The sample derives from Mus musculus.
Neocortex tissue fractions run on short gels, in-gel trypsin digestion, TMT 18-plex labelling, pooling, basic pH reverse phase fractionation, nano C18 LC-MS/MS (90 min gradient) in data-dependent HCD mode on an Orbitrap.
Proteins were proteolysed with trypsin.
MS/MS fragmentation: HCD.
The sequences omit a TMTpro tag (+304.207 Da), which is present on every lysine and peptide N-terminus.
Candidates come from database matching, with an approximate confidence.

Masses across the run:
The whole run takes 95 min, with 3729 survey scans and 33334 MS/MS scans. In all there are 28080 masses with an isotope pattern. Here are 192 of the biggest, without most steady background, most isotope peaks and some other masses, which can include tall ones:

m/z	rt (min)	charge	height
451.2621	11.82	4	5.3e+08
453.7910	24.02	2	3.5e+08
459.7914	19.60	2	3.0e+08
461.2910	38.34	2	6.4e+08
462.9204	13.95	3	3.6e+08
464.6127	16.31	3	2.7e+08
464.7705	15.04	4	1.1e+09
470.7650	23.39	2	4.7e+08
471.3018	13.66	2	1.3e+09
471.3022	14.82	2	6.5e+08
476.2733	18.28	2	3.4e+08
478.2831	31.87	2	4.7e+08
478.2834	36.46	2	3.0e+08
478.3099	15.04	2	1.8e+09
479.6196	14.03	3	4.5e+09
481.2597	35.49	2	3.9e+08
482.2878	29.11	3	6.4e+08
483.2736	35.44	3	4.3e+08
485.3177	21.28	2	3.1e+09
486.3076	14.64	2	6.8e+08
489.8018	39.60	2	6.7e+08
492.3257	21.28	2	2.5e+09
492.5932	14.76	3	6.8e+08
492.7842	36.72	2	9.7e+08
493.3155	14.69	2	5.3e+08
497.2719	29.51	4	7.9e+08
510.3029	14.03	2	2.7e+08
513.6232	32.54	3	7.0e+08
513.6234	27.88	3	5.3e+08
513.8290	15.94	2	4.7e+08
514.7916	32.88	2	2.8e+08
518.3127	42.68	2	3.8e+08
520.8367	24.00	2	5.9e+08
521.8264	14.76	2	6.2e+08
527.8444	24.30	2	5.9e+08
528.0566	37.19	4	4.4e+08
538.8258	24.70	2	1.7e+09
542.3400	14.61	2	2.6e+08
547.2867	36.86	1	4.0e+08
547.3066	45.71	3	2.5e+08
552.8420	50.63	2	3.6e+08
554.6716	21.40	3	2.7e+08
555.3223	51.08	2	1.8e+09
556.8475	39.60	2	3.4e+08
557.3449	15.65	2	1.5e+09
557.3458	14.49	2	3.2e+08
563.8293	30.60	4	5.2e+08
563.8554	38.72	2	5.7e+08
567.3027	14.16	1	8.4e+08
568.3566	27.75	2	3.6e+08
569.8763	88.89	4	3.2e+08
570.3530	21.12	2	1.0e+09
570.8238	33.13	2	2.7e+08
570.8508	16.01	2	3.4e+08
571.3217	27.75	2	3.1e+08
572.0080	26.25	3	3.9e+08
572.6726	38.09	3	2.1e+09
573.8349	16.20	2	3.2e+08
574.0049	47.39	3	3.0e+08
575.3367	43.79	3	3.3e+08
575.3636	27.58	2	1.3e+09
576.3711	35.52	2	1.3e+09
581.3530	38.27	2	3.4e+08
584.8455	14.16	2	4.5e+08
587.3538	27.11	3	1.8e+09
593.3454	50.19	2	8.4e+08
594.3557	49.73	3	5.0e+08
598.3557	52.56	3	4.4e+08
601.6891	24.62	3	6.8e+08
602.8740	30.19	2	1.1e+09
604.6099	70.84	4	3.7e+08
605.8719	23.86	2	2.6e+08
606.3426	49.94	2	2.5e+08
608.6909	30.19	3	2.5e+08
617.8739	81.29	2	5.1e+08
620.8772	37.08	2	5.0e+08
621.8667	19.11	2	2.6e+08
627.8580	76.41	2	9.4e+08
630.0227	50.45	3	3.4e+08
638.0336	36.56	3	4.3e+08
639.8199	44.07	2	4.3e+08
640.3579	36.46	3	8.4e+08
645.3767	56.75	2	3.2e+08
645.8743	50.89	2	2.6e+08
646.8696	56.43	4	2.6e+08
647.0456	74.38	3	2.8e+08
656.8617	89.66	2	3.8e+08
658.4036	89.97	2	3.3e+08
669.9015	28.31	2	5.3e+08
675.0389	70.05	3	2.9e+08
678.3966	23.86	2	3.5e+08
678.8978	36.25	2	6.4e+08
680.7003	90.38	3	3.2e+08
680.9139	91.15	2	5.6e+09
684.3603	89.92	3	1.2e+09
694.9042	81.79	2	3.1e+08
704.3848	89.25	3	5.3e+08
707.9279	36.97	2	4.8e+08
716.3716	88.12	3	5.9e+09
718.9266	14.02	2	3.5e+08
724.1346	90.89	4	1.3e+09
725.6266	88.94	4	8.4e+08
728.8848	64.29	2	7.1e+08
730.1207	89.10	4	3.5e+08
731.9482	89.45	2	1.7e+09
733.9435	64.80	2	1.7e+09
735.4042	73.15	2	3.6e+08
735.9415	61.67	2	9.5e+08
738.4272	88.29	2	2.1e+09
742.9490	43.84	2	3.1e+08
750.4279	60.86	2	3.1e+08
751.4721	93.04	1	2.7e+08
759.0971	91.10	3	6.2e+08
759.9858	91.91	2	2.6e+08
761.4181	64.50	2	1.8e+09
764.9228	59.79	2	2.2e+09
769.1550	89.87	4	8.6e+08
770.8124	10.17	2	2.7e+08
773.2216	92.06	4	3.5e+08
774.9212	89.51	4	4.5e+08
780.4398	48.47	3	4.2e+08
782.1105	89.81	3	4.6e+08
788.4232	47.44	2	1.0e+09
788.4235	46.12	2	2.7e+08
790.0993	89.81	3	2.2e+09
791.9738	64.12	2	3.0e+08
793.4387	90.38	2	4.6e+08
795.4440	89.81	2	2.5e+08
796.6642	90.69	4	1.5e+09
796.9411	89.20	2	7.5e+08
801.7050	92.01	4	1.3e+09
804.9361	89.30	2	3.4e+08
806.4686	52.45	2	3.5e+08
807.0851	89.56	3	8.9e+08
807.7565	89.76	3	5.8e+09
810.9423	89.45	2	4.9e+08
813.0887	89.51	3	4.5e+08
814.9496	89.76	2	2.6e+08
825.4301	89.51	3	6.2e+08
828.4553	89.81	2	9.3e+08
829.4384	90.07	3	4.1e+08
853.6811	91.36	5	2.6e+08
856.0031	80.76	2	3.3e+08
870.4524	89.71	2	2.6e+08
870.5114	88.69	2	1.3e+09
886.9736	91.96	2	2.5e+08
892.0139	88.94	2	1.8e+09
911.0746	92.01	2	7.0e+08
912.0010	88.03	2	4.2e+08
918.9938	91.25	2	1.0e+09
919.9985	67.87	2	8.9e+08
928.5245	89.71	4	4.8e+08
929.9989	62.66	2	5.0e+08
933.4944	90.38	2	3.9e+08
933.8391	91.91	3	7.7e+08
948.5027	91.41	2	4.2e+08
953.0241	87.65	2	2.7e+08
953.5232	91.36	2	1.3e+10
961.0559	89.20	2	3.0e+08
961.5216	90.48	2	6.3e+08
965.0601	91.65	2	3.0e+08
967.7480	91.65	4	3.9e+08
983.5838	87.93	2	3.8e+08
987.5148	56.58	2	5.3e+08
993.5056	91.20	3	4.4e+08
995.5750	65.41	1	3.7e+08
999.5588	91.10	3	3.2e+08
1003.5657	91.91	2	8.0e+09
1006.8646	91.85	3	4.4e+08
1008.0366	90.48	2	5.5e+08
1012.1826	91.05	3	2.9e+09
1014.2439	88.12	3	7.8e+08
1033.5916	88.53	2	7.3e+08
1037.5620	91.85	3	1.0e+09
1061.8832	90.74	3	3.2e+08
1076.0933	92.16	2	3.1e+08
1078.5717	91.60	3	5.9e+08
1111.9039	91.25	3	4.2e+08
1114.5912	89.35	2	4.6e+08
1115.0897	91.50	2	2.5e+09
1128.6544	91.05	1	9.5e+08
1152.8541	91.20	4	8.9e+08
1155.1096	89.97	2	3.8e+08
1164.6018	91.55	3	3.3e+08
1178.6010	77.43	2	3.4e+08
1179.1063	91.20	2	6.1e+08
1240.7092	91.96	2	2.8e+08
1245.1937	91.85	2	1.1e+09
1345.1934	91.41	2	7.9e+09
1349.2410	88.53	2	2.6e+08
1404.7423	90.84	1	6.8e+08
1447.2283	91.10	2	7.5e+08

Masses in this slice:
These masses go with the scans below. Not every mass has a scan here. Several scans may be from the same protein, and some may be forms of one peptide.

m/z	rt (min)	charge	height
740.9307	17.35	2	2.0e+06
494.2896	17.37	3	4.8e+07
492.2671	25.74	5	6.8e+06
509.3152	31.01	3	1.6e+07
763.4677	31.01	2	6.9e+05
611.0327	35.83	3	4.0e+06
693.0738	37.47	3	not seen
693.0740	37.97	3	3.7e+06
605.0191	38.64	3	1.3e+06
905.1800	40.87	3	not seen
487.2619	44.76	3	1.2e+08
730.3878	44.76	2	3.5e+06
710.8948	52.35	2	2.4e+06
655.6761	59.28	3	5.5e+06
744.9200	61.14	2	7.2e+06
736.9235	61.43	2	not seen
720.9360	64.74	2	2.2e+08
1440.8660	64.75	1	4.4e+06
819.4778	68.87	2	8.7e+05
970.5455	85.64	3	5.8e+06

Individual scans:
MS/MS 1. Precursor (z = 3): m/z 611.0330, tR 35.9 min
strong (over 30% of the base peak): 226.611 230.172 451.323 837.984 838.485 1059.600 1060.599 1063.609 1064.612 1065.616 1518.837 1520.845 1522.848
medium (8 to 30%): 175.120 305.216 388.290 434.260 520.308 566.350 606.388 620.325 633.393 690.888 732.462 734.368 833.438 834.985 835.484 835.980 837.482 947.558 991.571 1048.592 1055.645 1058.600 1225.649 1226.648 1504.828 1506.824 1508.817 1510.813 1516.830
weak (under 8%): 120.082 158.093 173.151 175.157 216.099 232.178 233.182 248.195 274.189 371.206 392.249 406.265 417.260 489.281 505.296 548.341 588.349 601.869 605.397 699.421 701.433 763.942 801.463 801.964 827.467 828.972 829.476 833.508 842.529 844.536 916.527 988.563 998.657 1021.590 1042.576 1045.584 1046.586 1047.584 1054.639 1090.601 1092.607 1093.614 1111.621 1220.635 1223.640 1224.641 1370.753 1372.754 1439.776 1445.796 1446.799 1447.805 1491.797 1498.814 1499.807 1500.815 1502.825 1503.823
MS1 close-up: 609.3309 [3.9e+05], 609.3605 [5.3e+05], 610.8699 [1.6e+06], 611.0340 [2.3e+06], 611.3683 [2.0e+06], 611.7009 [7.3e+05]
Marked peaks:
ion	m/z
intact tag	305.216
a1+	406.265
b1+	434.260
y1+	451.323
b2+	505.296
y2-H2O+	548.341
y2+	566.350
y5++	606.388
b3+	620.325
b7++	690.888
y7++	699.421
b4+	734.368
b5+	833.438
y3+	998.657
Top hit: EADNVKDK (high)
Likely also present: SQIVTNVR (2+, m/z 610.87): y1+ 175.120, y2+ 274.189, y4+ 489.281, b2+ 520.308, y5+ 588.349, b3+ 633.393, y6+ 701.433, b4+ 732.462, b5+ 833.508, b6+ 947.558

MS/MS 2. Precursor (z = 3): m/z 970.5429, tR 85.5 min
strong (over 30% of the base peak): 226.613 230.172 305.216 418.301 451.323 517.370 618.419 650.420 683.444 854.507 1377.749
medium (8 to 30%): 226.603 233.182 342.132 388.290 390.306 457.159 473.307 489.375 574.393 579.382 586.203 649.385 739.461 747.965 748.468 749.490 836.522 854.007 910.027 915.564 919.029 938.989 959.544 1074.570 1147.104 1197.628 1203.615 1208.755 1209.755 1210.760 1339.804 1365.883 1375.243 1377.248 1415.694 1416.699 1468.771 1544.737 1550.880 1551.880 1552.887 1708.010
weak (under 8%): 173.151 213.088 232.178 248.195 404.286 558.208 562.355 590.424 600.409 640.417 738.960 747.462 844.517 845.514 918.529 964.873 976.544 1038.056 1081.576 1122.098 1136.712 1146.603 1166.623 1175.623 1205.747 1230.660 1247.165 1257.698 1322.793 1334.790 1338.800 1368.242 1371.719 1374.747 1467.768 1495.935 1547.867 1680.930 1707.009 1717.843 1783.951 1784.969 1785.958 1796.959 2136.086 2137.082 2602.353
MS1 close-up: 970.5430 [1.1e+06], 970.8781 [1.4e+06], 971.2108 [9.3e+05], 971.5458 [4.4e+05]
Marked peaks:
ion	m/z
int(PD)	213.088
intact tag	305.216
int(PED)	342.132
a1+	390.306
b1+	418.301
y1+	451.323
int(PEDD)	457.159
a2+	489.375
b2+	517.370
y2-NH3+	562.355
y2+	579.382
int(PEDDE)	586.203
a3+	590.424
b3-H2O+	600.409
b3+	618.419
y3+	650.420
y7++	683.444
y8-H2O++	738.960
y8++	747.965
y8++ isotope	748.468
y4+	749.490
y5+	836.522
b5+	844.517
b5+ isotope	845.514
y10++	854.007
y10++ isotope	854.507
int(PKSVAQ)	915.564
y11++	918.529
y11++ isotope	919.029
b6+	959.544
p-NH3+++	964.873
b7+	1074.570
b15-NH3++	1122.098
y15++	1146.603
a8+	1175.623
b8+	1203.615
y7+	1365.883
b10+	1415.694
b10+ isotope	1416.699
b11+	1544.737
y10+	1707.009
y10+ isotope	1708.010
Top hit: LVTPEDDEPDEPKSVAQK (very high)

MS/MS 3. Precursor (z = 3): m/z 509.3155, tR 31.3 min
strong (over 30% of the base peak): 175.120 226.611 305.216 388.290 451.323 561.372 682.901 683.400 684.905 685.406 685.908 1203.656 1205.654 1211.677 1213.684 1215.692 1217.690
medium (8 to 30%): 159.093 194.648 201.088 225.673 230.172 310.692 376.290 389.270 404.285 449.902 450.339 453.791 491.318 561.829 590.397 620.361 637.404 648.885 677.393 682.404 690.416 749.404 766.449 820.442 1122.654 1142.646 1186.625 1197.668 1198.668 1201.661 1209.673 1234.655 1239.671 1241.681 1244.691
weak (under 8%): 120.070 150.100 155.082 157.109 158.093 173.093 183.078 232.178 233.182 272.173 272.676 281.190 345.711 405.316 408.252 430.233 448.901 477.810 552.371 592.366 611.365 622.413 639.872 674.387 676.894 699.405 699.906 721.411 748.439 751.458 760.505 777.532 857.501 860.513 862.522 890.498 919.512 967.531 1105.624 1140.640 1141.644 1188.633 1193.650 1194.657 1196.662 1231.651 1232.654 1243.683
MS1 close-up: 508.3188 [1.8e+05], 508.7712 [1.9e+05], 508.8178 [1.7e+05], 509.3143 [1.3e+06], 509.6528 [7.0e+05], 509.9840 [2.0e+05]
Marked peaks:
ion	m/z
y1-H2O+	157.109
y1-NH3+	158.093
y1+	175.120
intact tag	305.216
a1+	376.290
y4++	389.270
b1+	404.285
y5++	453.791
b2+	491.318
y7++	561.829
y2-NH3+	590.397
a3+	592.366
b3+	620.361
a4+	721.411
b4+	749.404
y4-NH3+	760.505
y4+	777.532
b5+	820.442
b6+	919.512
y7-NH3+	1105.624
y7+	1122.654
Top hit: VSEEAVKR (very high)

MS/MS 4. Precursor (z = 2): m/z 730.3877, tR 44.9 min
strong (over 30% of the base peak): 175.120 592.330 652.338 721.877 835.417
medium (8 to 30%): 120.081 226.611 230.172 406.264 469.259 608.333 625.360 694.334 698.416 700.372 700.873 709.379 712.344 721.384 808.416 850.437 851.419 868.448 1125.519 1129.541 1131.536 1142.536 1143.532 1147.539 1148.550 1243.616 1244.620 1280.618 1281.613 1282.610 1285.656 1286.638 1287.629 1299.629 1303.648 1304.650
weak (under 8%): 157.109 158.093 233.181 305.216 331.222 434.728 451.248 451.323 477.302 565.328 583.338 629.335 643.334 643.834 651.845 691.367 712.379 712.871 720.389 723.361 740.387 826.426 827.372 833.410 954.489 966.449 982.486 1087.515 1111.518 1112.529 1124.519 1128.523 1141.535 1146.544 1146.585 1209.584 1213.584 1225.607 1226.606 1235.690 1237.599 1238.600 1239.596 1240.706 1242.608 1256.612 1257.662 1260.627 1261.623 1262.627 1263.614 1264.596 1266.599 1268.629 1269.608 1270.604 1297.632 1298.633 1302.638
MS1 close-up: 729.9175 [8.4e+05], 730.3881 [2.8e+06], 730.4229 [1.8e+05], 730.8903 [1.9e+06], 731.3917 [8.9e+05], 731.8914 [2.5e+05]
Marked peaks:
ion	m/z
immonium F	120.081
y1-H2O+	157.109
y1-NH3+	158.093
y1+	175.120
intact tag	305.216
y2+	331.222
b1+	406.264
y6++	434.728
int(FFR)	451.248
b2+	477.302
b3+	592.330
y4-NH3+	608.333
y4+	625.360
b8++	643.334
b8++ isotope	643.834
b4+	720.389
p-H2O++	721.384
p-NH3++	721.877
y5-NH3+	723.361
y5+	740.387
b5+	835.417
y6-H2O+	850.437
y6-NH3+	851.419
y6+	868.448
a6+	954.489
y7-NH3+	966.449
b6+	982.486
b7-NH3+	1112.529
a8+	1257.662
b8-NH3+	1268.629
b8+	1285.656
Top hit: TADQDFFRR (very high)

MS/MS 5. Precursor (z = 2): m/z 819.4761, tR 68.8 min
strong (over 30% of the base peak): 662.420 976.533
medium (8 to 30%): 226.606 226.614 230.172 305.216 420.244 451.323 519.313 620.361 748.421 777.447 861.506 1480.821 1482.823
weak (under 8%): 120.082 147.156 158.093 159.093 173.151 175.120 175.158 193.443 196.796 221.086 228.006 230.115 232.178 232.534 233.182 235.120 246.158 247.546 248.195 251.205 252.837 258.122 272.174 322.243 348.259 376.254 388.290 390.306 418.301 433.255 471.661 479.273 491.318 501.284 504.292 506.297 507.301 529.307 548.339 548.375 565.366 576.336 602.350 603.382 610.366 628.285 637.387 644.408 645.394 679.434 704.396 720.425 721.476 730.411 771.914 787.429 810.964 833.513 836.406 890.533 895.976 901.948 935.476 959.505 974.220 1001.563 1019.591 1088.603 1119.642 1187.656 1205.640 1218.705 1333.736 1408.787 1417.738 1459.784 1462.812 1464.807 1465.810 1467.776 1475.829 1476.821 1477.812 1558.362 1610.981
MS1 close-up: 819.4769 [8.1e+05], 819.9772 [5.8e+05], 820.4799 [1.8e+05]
Marked peaks:
ion	m/z
int(TQ)	230.115
intact tag	305.216
b1+	420.244
y1+	451.323
a2+	491.318
y6-NH3++	501.284
b2+	519.313
y2-NH3+	548.339
y2+	565.366
b3-H2O+	602.350
b3+	620.361
y3-H2O+	644.408
y3-NH3+	645.394
y3+	662.420
a4+	720.425
b4-H2O+	730.411
b4+	748.421
y4+	777.447
p-NH3++	810.964
a5+	833.513
b5+	861.506
y5+	890.533
b6-NH3+	959.505
b6+	976.533
y6-NH3+	1001.563
y7+	1119.642
y8+	1218.705
Top hit: DVTQLDPNK (very high)

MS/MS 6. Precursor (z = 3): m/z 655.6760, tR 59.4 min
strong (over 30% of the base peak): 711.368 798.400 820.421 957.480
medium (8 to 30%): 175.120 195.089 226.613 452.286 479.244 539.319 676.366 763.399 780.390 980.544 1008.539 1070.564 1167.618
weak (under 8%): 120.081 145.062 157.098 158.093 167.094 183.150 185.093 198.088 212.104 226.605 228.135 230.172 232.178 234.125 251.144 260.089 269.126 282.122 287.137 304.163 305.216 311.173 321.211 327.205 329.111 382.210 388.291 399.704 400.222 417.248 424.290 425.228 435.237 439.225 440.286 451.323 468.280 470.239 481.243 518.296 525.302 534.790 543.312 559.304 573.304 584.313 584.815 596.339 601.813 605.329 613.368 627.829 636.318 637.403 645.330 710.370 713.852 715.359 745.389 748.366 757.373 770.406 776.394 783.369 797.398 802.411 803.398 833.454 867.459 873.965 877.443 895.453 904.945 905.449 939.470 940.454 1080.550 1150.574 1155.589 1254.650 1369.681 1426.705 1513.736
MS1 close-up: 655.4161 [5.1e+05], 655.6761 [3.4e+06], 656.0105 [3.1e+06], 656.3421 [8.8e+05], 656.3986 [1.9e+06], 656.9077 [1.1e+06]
Marked peaks:
ion	m/z
immonium F	120.081
int(SG)	145.062
int(SP-CO)	157.098
y1-NH3+	158.093
int(HG-CO)	167.094
y1+	175.120
int(SP)	185.093
int(HG)	195.089
int(SGD)	260.089
int(HGS)	282.122
y2-NH3+	287.137
y2+	304.163
intact tag	305.216
y3-NH3+	400.222
y3+	417.248
a1+	424.290
int(SPIH)	435.237
b1+	452.286
y9-H2O++	470.239
y9++	479.244
y4+	518.296
b2+	539.319
b8++	573.304
y11++	584.313
b3+	596.339
b9++	601.813
y5+	605.329
y12++	627.829
b10-H2O++	636.318
b10++	645.330
y6+	676.366
b4+	711.368
y14++	713.852
b12-H2O++	715.359
y7-H2O+	745.389
y15-H2O++	748.366
y15++	757.373
y7+	763.399
a5+	770.406
b5-H2O+	780.390
b5+	798.400
y8-H2O+	802.411
y8-NH3+	803.398
y8+	820.421
a6+	867.459
b6-H2O+	877.443
b6+	895.453
y9-H2O+	939.470
y9-NH3+	940.454
y9+	957.480
a7+	980.544
b7+	1008.539
y10+	1070.564
y11+	1167.618
y12+	1254.650
y13+	1369.681
y14+	1426.705
y15+	1513.736
Top hit: FSGDSPIHGSASTLER (very high)

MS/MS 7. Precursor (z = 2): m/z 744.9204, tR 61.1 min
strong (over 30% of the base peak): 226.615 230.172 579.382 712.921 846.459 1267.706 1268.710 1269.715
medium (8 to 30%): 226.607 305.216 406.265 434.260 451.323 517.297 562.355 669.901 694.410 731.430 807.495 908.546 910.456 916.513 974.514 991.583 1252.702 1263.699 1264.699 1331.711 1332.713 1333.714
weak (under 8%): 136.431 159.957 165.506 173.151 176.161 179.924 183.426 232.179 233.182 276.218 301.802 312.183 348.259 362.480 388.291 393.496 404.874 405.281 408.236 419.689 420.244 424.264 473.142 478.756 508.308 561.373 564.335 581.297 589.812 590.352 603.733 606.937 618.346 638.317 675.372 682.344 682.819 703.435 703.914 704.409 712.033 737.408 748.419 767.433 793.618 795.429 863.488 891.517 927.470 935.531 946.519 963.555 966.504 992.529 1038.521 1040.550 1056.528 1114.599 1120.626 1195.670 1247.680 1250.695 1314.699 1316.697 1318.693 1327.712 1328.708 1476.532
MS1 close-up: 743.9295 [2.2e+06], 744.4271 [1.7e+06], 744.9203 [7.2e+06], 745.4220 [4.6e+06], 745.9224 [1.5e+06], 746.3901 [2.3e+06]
Marked peaks:
ion	m/z
intact tag	305.216
a1+	406.265
b1+	434.260
y1+	451.323
b2-CH4SO+	517.297
y2-H2O+	561.373
y2-NH3+	562.355
y2+	579.382
b2+	581.297
b3-CH4SO+	618.346
b3+	682.344
y3+	694.410
p-CH4SO++	712.921
b4-CH4SO+	731.430
a4+	767.433
b4+	795.429
y4+	807.495
b5-CH4SO+	846.459
y5-NH3+	891.517
y5+	908.546
b5+	910.456
b6-CH4SO+	974.514
y6-CH4SO+	991.583
b6+	1038.521
Top hit: EM(ox)TLDQK (very high)

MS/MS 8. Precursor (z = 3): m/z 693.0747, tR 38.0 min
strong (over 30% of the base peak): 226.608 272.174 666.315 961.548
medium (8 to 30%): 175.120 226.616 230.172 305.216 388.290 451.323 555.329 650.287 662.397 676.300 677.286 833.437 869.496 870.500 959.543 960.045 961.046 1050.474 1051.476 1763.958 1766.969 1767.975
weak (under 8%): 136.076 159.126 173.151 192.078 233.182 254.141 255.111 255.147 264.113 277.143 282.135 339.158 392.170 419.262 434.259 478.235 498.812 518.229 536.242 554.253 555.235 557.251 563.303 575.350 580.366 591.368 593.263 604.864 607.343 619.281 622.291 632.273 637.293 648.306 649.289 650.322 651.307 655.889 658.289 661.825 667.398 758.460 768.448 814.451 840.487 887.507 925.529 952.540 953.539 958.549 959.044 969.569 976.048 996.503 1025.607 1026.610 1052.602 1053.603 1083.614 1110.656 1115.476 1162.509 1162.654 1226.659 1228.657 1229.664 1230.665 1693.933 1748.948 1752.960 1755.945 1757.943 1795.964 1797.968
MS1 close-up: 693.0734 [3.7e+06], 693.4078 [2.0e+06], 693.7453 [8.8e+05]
Marked peaks:
ion	m/z
intact tag	305.216
b1+	434.259
y1+	451.323
b4++	555.329
b2+	563.303
y2+	580.366
b5++	604.864
y3+	667.398
y4+	768.448
y5+	869.496
y5+ isotope	870.500
Top hit: EEKNVTTSEK (high)

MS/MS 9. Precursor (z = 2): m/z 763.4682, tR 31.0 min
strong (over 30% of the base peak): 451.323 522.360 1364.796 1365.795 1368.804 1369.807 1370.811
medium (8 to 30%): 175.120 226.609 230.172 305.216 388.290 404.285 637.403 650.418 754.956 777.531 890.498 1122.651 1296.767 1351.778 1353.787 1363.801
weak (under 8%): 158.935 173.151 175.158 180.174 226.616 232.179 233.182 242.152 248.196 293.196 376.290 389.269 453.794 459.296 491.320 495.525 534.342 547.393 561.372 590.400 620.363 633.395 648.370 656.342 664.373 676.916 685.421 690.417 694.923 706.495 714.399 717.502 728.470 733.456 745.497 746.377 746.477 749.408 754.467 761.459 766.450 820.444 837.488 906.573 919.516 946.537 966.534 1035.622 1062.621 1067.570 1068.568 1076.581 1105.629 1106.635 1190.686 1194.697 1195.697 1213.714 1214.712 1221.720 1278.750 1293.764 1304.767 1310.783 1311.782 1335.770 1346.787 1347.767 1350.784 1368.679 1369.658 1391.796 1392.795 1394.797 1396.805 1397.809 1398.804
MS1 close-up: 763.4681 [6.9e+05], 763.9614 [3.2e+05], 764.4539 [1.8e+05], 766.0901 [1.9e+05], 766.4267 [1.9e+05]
The same neutral mass as scan 3, in a different charge state and at about the same time. Shared peaks include scan 3's b4+, b5+, b6+, y1+, y4+, y4++, y5++ and y7+.
Marked peaks:
ion	m/z
y1+	175.120
intact tag	305.216
a1+	376.290
y4++	389.269
b1+	404.285
y5++	453.794
b2+	491.320
y2-NH3+	590.400
b3+	620.363
y3+	706.495
b4+	749.408
p-H2O++	754.467
p-NH3++	754.956
y4+	777.531
b5+	820.444
y5+	906.573
b6+	919.516
y6+	1035.622
y7-NH3+	1105.629
y7-NH3+ isotope	1106.635
y7+	1122.651
Top hit: VSEEAVKR (very high)

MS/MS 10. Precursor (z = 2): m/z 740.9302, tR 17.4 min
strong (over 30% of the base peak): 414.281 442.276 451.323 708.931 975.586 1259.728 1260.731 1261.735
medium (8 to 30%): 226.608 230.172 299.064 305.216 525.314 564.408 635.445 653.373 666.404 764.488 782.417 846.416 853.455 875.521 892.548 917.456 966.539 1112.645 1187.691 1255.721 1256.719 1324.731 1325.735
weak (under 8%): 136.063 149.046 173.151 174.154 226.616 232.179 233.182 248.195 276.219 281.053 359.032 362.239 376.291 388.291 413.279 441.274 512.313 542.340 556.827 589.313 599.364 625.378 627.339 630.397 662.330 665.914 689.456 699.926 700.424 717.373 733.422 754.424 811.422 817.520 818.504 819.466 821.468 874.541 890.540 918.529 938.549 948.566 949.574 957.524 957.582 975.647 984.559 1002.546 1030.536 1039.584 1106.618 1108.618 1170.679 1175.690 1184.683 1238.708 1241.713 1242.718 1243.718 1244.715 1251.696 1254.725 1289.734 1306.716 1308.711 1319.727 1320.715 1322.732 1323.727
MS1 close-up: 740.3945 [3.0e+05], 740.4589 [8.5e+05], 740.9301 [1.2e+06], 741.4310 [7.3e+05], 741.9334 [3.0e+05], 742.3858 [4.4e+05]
Marked peaks:
ion	m/z
intact tag	305.216
a1+	414.281
b1+	442.276
y1+	451.323
b2-CH4SO+	525.314
y2+	564.408
b2+	589.313
y3+	635.445
b3-CH4SO+	653.373
p-CH4SO++	708.931
b3+	717.373
y4+	764.488
b4-CH4SO+	782.417
b4+	846.416
b5-CH4SO+	853.455
y5-H2O+	874.541
y5-NH3+	875.521
y5+	892.548
b5+	917.456
b6-CH4SO+	966.539
y6-CH4SO+	975.586
a6+	1002.546
b6+	1030.536
y6+	1039.584
Top hit: HM(ox)QEALK (very high)

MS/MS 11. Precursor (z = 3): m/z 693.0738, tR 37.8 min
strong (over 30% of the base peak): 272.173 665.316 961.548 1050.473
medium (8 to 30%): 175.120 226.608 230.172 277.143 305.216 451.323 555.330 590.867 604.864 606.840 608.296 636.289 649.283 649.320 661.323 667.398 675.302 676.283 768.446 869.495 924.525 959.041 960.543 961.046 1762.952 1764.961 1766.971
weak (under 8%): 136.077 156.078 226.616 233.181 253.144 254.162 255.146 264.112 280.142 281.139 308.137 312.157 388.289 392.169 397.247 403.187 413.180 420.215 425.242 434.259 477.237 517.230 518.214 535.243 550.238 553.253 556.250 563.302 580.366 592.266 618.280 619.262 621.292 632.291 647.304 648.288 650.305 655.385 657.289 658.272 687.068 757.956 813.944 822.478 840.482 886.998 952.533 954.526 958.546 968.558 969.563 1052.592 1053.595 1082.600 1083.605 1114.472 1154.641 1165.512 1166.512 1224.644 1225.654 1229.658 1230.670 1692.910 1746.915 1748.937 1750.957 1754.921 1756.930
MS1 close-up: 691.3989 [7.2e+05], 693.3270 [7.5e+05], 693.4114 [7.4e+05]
The same precursor as scan 8 and at about the same time. The peaks in common include that scan's b2+, b4++, b5++, y1+, y2+, y3+, y4+ and y5+.
Marked peaks:
ion	m/z
intact tag	305.216
b1+	434.259
y1+	451.323
b4++	555.330
b2+	563.302
y2+	580.366
b5++	604.864
b6++	655.385
y3+	667.398
p-H2O+++	687.068
y8++	757.956
y4+	768.446
b9++	813.944
y9++	822.478
y5+	869.495
y6+	968.558
y6+ isotope	969.563
y7+	1082.600
y7+ isotope	1083.605
Top hit: EEKNVTTSEK (high)

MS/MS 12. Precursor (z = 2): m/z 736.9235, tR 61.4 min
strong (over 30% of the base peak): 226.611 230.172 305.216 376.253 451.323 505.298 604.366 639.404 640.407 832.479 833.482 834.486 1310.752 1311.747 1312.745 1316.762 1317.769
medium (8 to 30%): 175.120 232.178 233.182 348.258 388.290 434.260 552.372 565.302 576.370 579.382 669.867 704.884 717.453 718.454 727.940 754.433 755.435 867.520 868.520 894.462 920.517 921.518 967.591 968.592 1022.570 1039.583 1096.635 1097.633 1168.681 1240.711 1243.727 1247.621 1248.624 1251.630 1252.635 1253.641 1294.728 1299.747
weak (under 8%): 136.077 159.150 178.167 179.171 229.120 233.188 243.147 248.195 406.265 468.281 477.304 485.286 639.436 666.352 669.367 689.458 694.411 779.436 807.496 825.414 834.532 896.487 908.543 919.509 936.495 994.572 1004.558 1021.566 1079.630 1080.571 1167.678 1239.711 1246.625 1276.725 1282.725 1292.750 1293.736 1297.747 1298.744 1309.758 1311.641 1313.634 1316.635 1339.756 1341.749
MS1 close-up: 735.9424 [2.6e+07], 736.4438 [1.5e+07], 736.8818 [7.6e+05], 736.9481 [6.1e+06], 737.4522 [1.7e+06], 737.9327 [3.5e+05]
Relative to scan 7, this peptide measures about 15.99 Da lighter. The peaks in common include scan 7's b1+, y1+, y2+, y3+, y4+ and y5+. Moved by the same mass: that scan's b2+ to 565.302, b3+ to 666.352, b4+ to 779.436, b5+ to 894.462.
Marked peaks:
ion	m/z
intact tag	305.216
a1+	406.265
b1+	434.260
y1+	451.323
b2+	565.302
y2+	579.382
b3+	666.352
y3+	694.411
b4+	779.436
y4+	807.496
b5+	894.462
y5+	908.543
y6-H2O+	1021.566
y6+	1039.583
Top hit: EMTLDQK (high)
Likely also present: AEVLDSTK (2+, m/z 735.94): b2+ 505.298, y2+ 552.372, b3+ 604.366, y3+ 639.404, b4+ 717.453, y4+ 754.433, b5+ 832.479, y5+ 867.520, b6+ 919.509

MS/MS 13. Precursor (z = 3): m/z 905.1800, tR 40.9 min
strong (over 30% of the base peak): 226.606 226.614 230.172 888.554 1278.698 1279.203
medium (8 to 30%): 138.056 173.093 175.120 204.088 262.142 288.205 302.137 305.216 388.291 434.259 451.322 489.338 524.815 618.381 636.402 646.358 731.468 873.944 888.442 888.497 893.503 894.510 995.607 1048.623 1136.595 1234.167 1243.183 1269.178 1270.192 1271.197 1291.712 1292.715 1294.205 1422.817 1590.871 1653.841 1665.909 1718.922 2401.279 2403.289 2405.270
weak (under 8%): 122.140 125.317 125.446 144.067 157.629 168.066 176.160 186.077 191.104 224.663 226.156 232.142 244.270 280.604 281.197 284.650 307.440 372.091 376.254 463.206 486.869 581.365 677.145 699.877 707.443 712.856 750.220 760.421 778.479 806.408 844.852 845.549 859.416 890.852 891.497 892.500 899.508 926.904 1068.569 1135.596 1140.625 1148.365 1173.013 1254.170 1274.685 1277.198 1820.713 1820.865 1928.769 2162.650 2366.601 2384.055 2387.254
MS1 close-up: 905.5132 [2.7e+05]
Marked peaks:
ion	m/z
intact tag	305.216
b1+	434.259
y1+	451.322
y7++	524.815
y3+	636.402
y9++	646.358
y4+	707.443
y11++	760.421
y5+	778.479
p-NH3+++	899.508
b3+	995.607
y7+	1048.623
y9-NH3+	1274.685
y9+	1291.712
y9+ isotope	1292.715
b8+	1422.817
y12+	1590.871
b10+	1665.909
y14+	1718.922
Top hit: EKEGAALDQDNRAAGQK (very high)

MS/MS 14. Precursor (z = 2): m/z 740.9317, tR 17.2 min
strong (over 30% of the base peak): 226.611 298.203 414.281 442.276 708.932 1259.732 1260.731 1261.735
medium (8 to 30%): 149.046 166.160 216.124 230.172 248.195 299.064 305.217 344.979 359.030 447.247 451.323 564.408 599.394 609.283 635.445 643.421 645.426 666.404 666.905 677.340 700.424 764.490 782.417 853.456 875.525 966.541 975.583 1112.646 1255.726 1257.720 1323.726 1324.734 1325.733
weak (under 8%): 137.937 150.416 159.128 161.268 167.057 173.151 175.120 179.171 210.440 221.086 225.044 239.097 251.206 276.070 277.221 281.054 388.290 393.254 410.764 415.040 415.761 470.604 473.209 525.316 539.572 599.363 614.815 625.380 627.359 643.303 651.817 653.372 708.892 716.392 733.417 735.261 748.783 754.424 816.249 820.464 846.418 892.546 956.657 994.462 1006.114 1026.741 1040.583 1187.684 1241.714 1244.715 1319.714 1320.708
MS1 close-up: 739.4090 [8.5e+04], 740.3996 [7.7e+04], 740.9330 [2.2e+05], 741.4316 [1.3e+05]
The same precursor as scan 10 and at about the same time. The peaks in common include scan 10's b1+, b4+, y1+, y2+, y3+, y4+ and y5+.
Marked peaks:
ion	m/z
intact tag	305.217
a1+	414.281
b1+	442.276
y1+	451.323
b2-CH4SO+	525.316
y2+	564.408
y3+	635.445
b3-CH4SO+	653.372
p-CH4SO++	708.932
y4+	764.490
b4-CH4SO+	782.417
b4+	846.418
b5-CH4SO+	853.456
y5-NH3+	875.525
y5+	892.546
b6-CH4SO+	966.541
y6-CH4SO+	975.583
Top hit: HM(ox)QEALK (high)

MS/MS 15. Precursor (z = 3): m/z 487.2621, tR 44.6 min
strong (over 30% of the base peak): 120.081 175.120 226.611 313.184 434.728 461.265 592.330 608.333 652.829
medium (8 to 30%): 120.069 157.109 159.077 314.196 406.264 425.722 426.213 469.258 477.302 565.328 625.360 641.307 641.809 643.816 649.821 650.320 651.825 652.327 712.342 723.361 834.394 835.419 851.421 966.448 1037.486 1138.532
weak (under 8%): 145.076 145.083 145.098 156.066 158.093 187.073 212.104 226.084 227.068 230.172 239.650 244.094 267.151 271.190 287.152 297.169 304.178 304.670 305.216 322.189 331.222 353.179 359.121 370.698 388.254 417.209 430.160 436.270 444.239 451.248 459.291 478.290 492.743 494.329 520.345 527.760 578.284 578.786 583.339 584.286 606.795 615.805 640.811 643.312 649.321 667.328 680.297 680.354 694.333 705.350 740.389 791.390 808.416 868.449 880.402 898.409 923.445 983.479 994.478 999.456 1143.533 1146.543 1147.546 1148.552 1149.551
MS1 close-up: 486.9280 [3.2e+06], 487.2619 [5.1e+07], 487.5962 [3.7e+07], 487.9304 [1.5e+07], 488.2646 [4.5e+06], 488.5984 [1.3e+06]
The same neutral mass as scan 4, at another charge and at about the same time. The peaks in common include scan 4's b3+, b5+, y1+, y2+, y4+, y5+, y6+ and y6++.
Marked peaks:
ion	m/z
immonium F	120.081
y1-H2O+	157.109
y1-NH3+	158.093
int(AD-CO)	159.077
y1+	175.120
int(AD)	187.073
y3++	239.650
int(DQ)	244.094
int(FR)	304.178
y4-NH3++	304.670
intact tag	305.216
y4++	313.184
y2-NH3+	314.196
y2+	331.222
int(DQD)	359.121
y5++	370.698
b1+	406.264
y6-H2O++	425.722
y6-NH3++	426.213
int(ADQD)	430.160
y6++	434.728
int(FFR)	451.248
b2-H2O+	459.291
y3-NH3+	461.265
b2+	477.302
y3+	478.290
y8++	527.760
b3+	592.330
y4-NH3+	608.333
y4+	625.360
y5-NH3+	723.361
y5+	740.389
b5+	835.419
y6-NH3+	851.421
y6+	868.449
y7-NH3+	966.448
y7+	983.479
y8-NH3+	1037.486
Top hit: TADQDFFRR (very high)

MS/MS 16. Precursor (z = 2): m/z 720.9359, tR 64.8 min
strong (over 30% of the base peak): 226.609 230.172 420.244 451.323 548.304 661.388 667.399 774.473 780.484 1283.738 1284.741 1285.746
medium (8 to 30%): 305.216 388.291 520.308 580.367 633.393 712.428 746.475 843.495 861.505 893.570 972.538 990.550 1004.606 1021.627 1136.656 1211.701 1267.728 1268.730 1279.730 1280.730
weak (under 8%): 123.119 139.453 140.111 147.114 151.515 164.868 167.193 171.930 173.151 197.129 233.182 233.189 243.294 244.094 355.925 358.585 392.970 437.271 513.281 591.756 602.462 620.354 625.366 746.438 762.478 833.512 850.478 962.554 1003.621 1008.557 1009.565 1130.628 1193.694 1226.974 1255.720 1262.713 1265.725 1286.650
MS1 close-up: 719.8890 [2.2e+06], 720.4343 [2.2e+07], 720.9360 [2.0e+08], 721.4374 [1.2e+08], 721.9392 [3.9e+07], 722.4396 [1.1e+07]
Marked peaks:
ion	m/z
intact tag	305.216
b1+	420.244
y1+	451.323
a2+	520.308
b2+	548.304
y2+	580.367
a3+	633.393
b3+	661.388
y3+	667.399
p-NH3++	712.428
a4+	746.475
y4-H2O+	762.478
b4+	774.473
y4+	780.484
a5+	833.512
b5-H2O+	843.495
b5+	861.505
y5+	893.570
a6+	962.554
b6-H2O+	972.538
b6+	990.550
y6-H2O+	1003.621
y6-NH3+	1004.606
y6+	1021.627
Top hit: DQILSEK (very high)

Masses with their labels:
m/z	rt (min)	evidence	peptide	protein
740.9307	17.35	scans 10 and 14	HM(ox)QEALK	Map1a
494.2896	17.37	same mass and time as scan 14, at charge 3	HM(ox)QEALK	Map1a
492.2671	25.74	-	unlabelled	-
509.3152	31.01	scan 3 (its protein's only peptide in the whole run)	VSEEAVKR	Ppm1b (rests on one peptide)
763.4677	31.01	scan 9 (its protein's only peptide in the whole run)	VSEEAVKR	Ppm1b (rests on one peptide)
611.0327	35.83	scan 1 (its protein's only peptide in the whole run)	EADNVKDK	Cnpy2 (rests on one peptide)
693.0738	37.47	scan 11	EEKNVTTSEK	Map1a
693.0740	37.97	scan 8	EEKNVTTSEK	Map1a
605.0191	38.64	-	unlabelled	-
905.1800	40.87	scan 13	EKEGAALDQDNRAAGQK	Map1a
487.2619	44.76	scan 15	TADQDFFRR	Map1a
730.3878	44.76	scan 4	TADQDFFRR	Map1a
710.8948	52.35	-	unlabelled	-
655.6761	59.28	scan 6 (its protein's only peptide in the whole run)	FSGDSPIHGSASTLER	Usp31 (rests on one peptide)
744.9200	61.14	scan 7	EM(ox)TLDQK	Map1a
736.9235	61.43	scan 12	EMTLDQK	Map1a
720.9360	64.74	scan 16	DQILSEK	Map1a
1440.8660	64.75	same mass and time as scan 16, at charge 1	DQILSEK	Map1a
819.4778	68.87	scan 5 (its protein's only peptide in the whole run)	DVTQLDPNK	Faf1 (rests on one peptide)
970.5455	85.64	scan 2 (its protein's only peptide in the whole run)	LVTPEDDEPDEPKSVAQK	Vac14 (rests on one peptide)

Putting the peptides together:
- Scans 4, 7, 8, 10, 11, 12, 13, 14, 15 and 16: 6 peptides of Microtubule-associated protein 1A (Map1a, Q9QYR6). These scans cover residues 683-689, 940-949, 1356-1362, 1531-1547, 1573-1579 and 2679-2687 of its 2776 residues.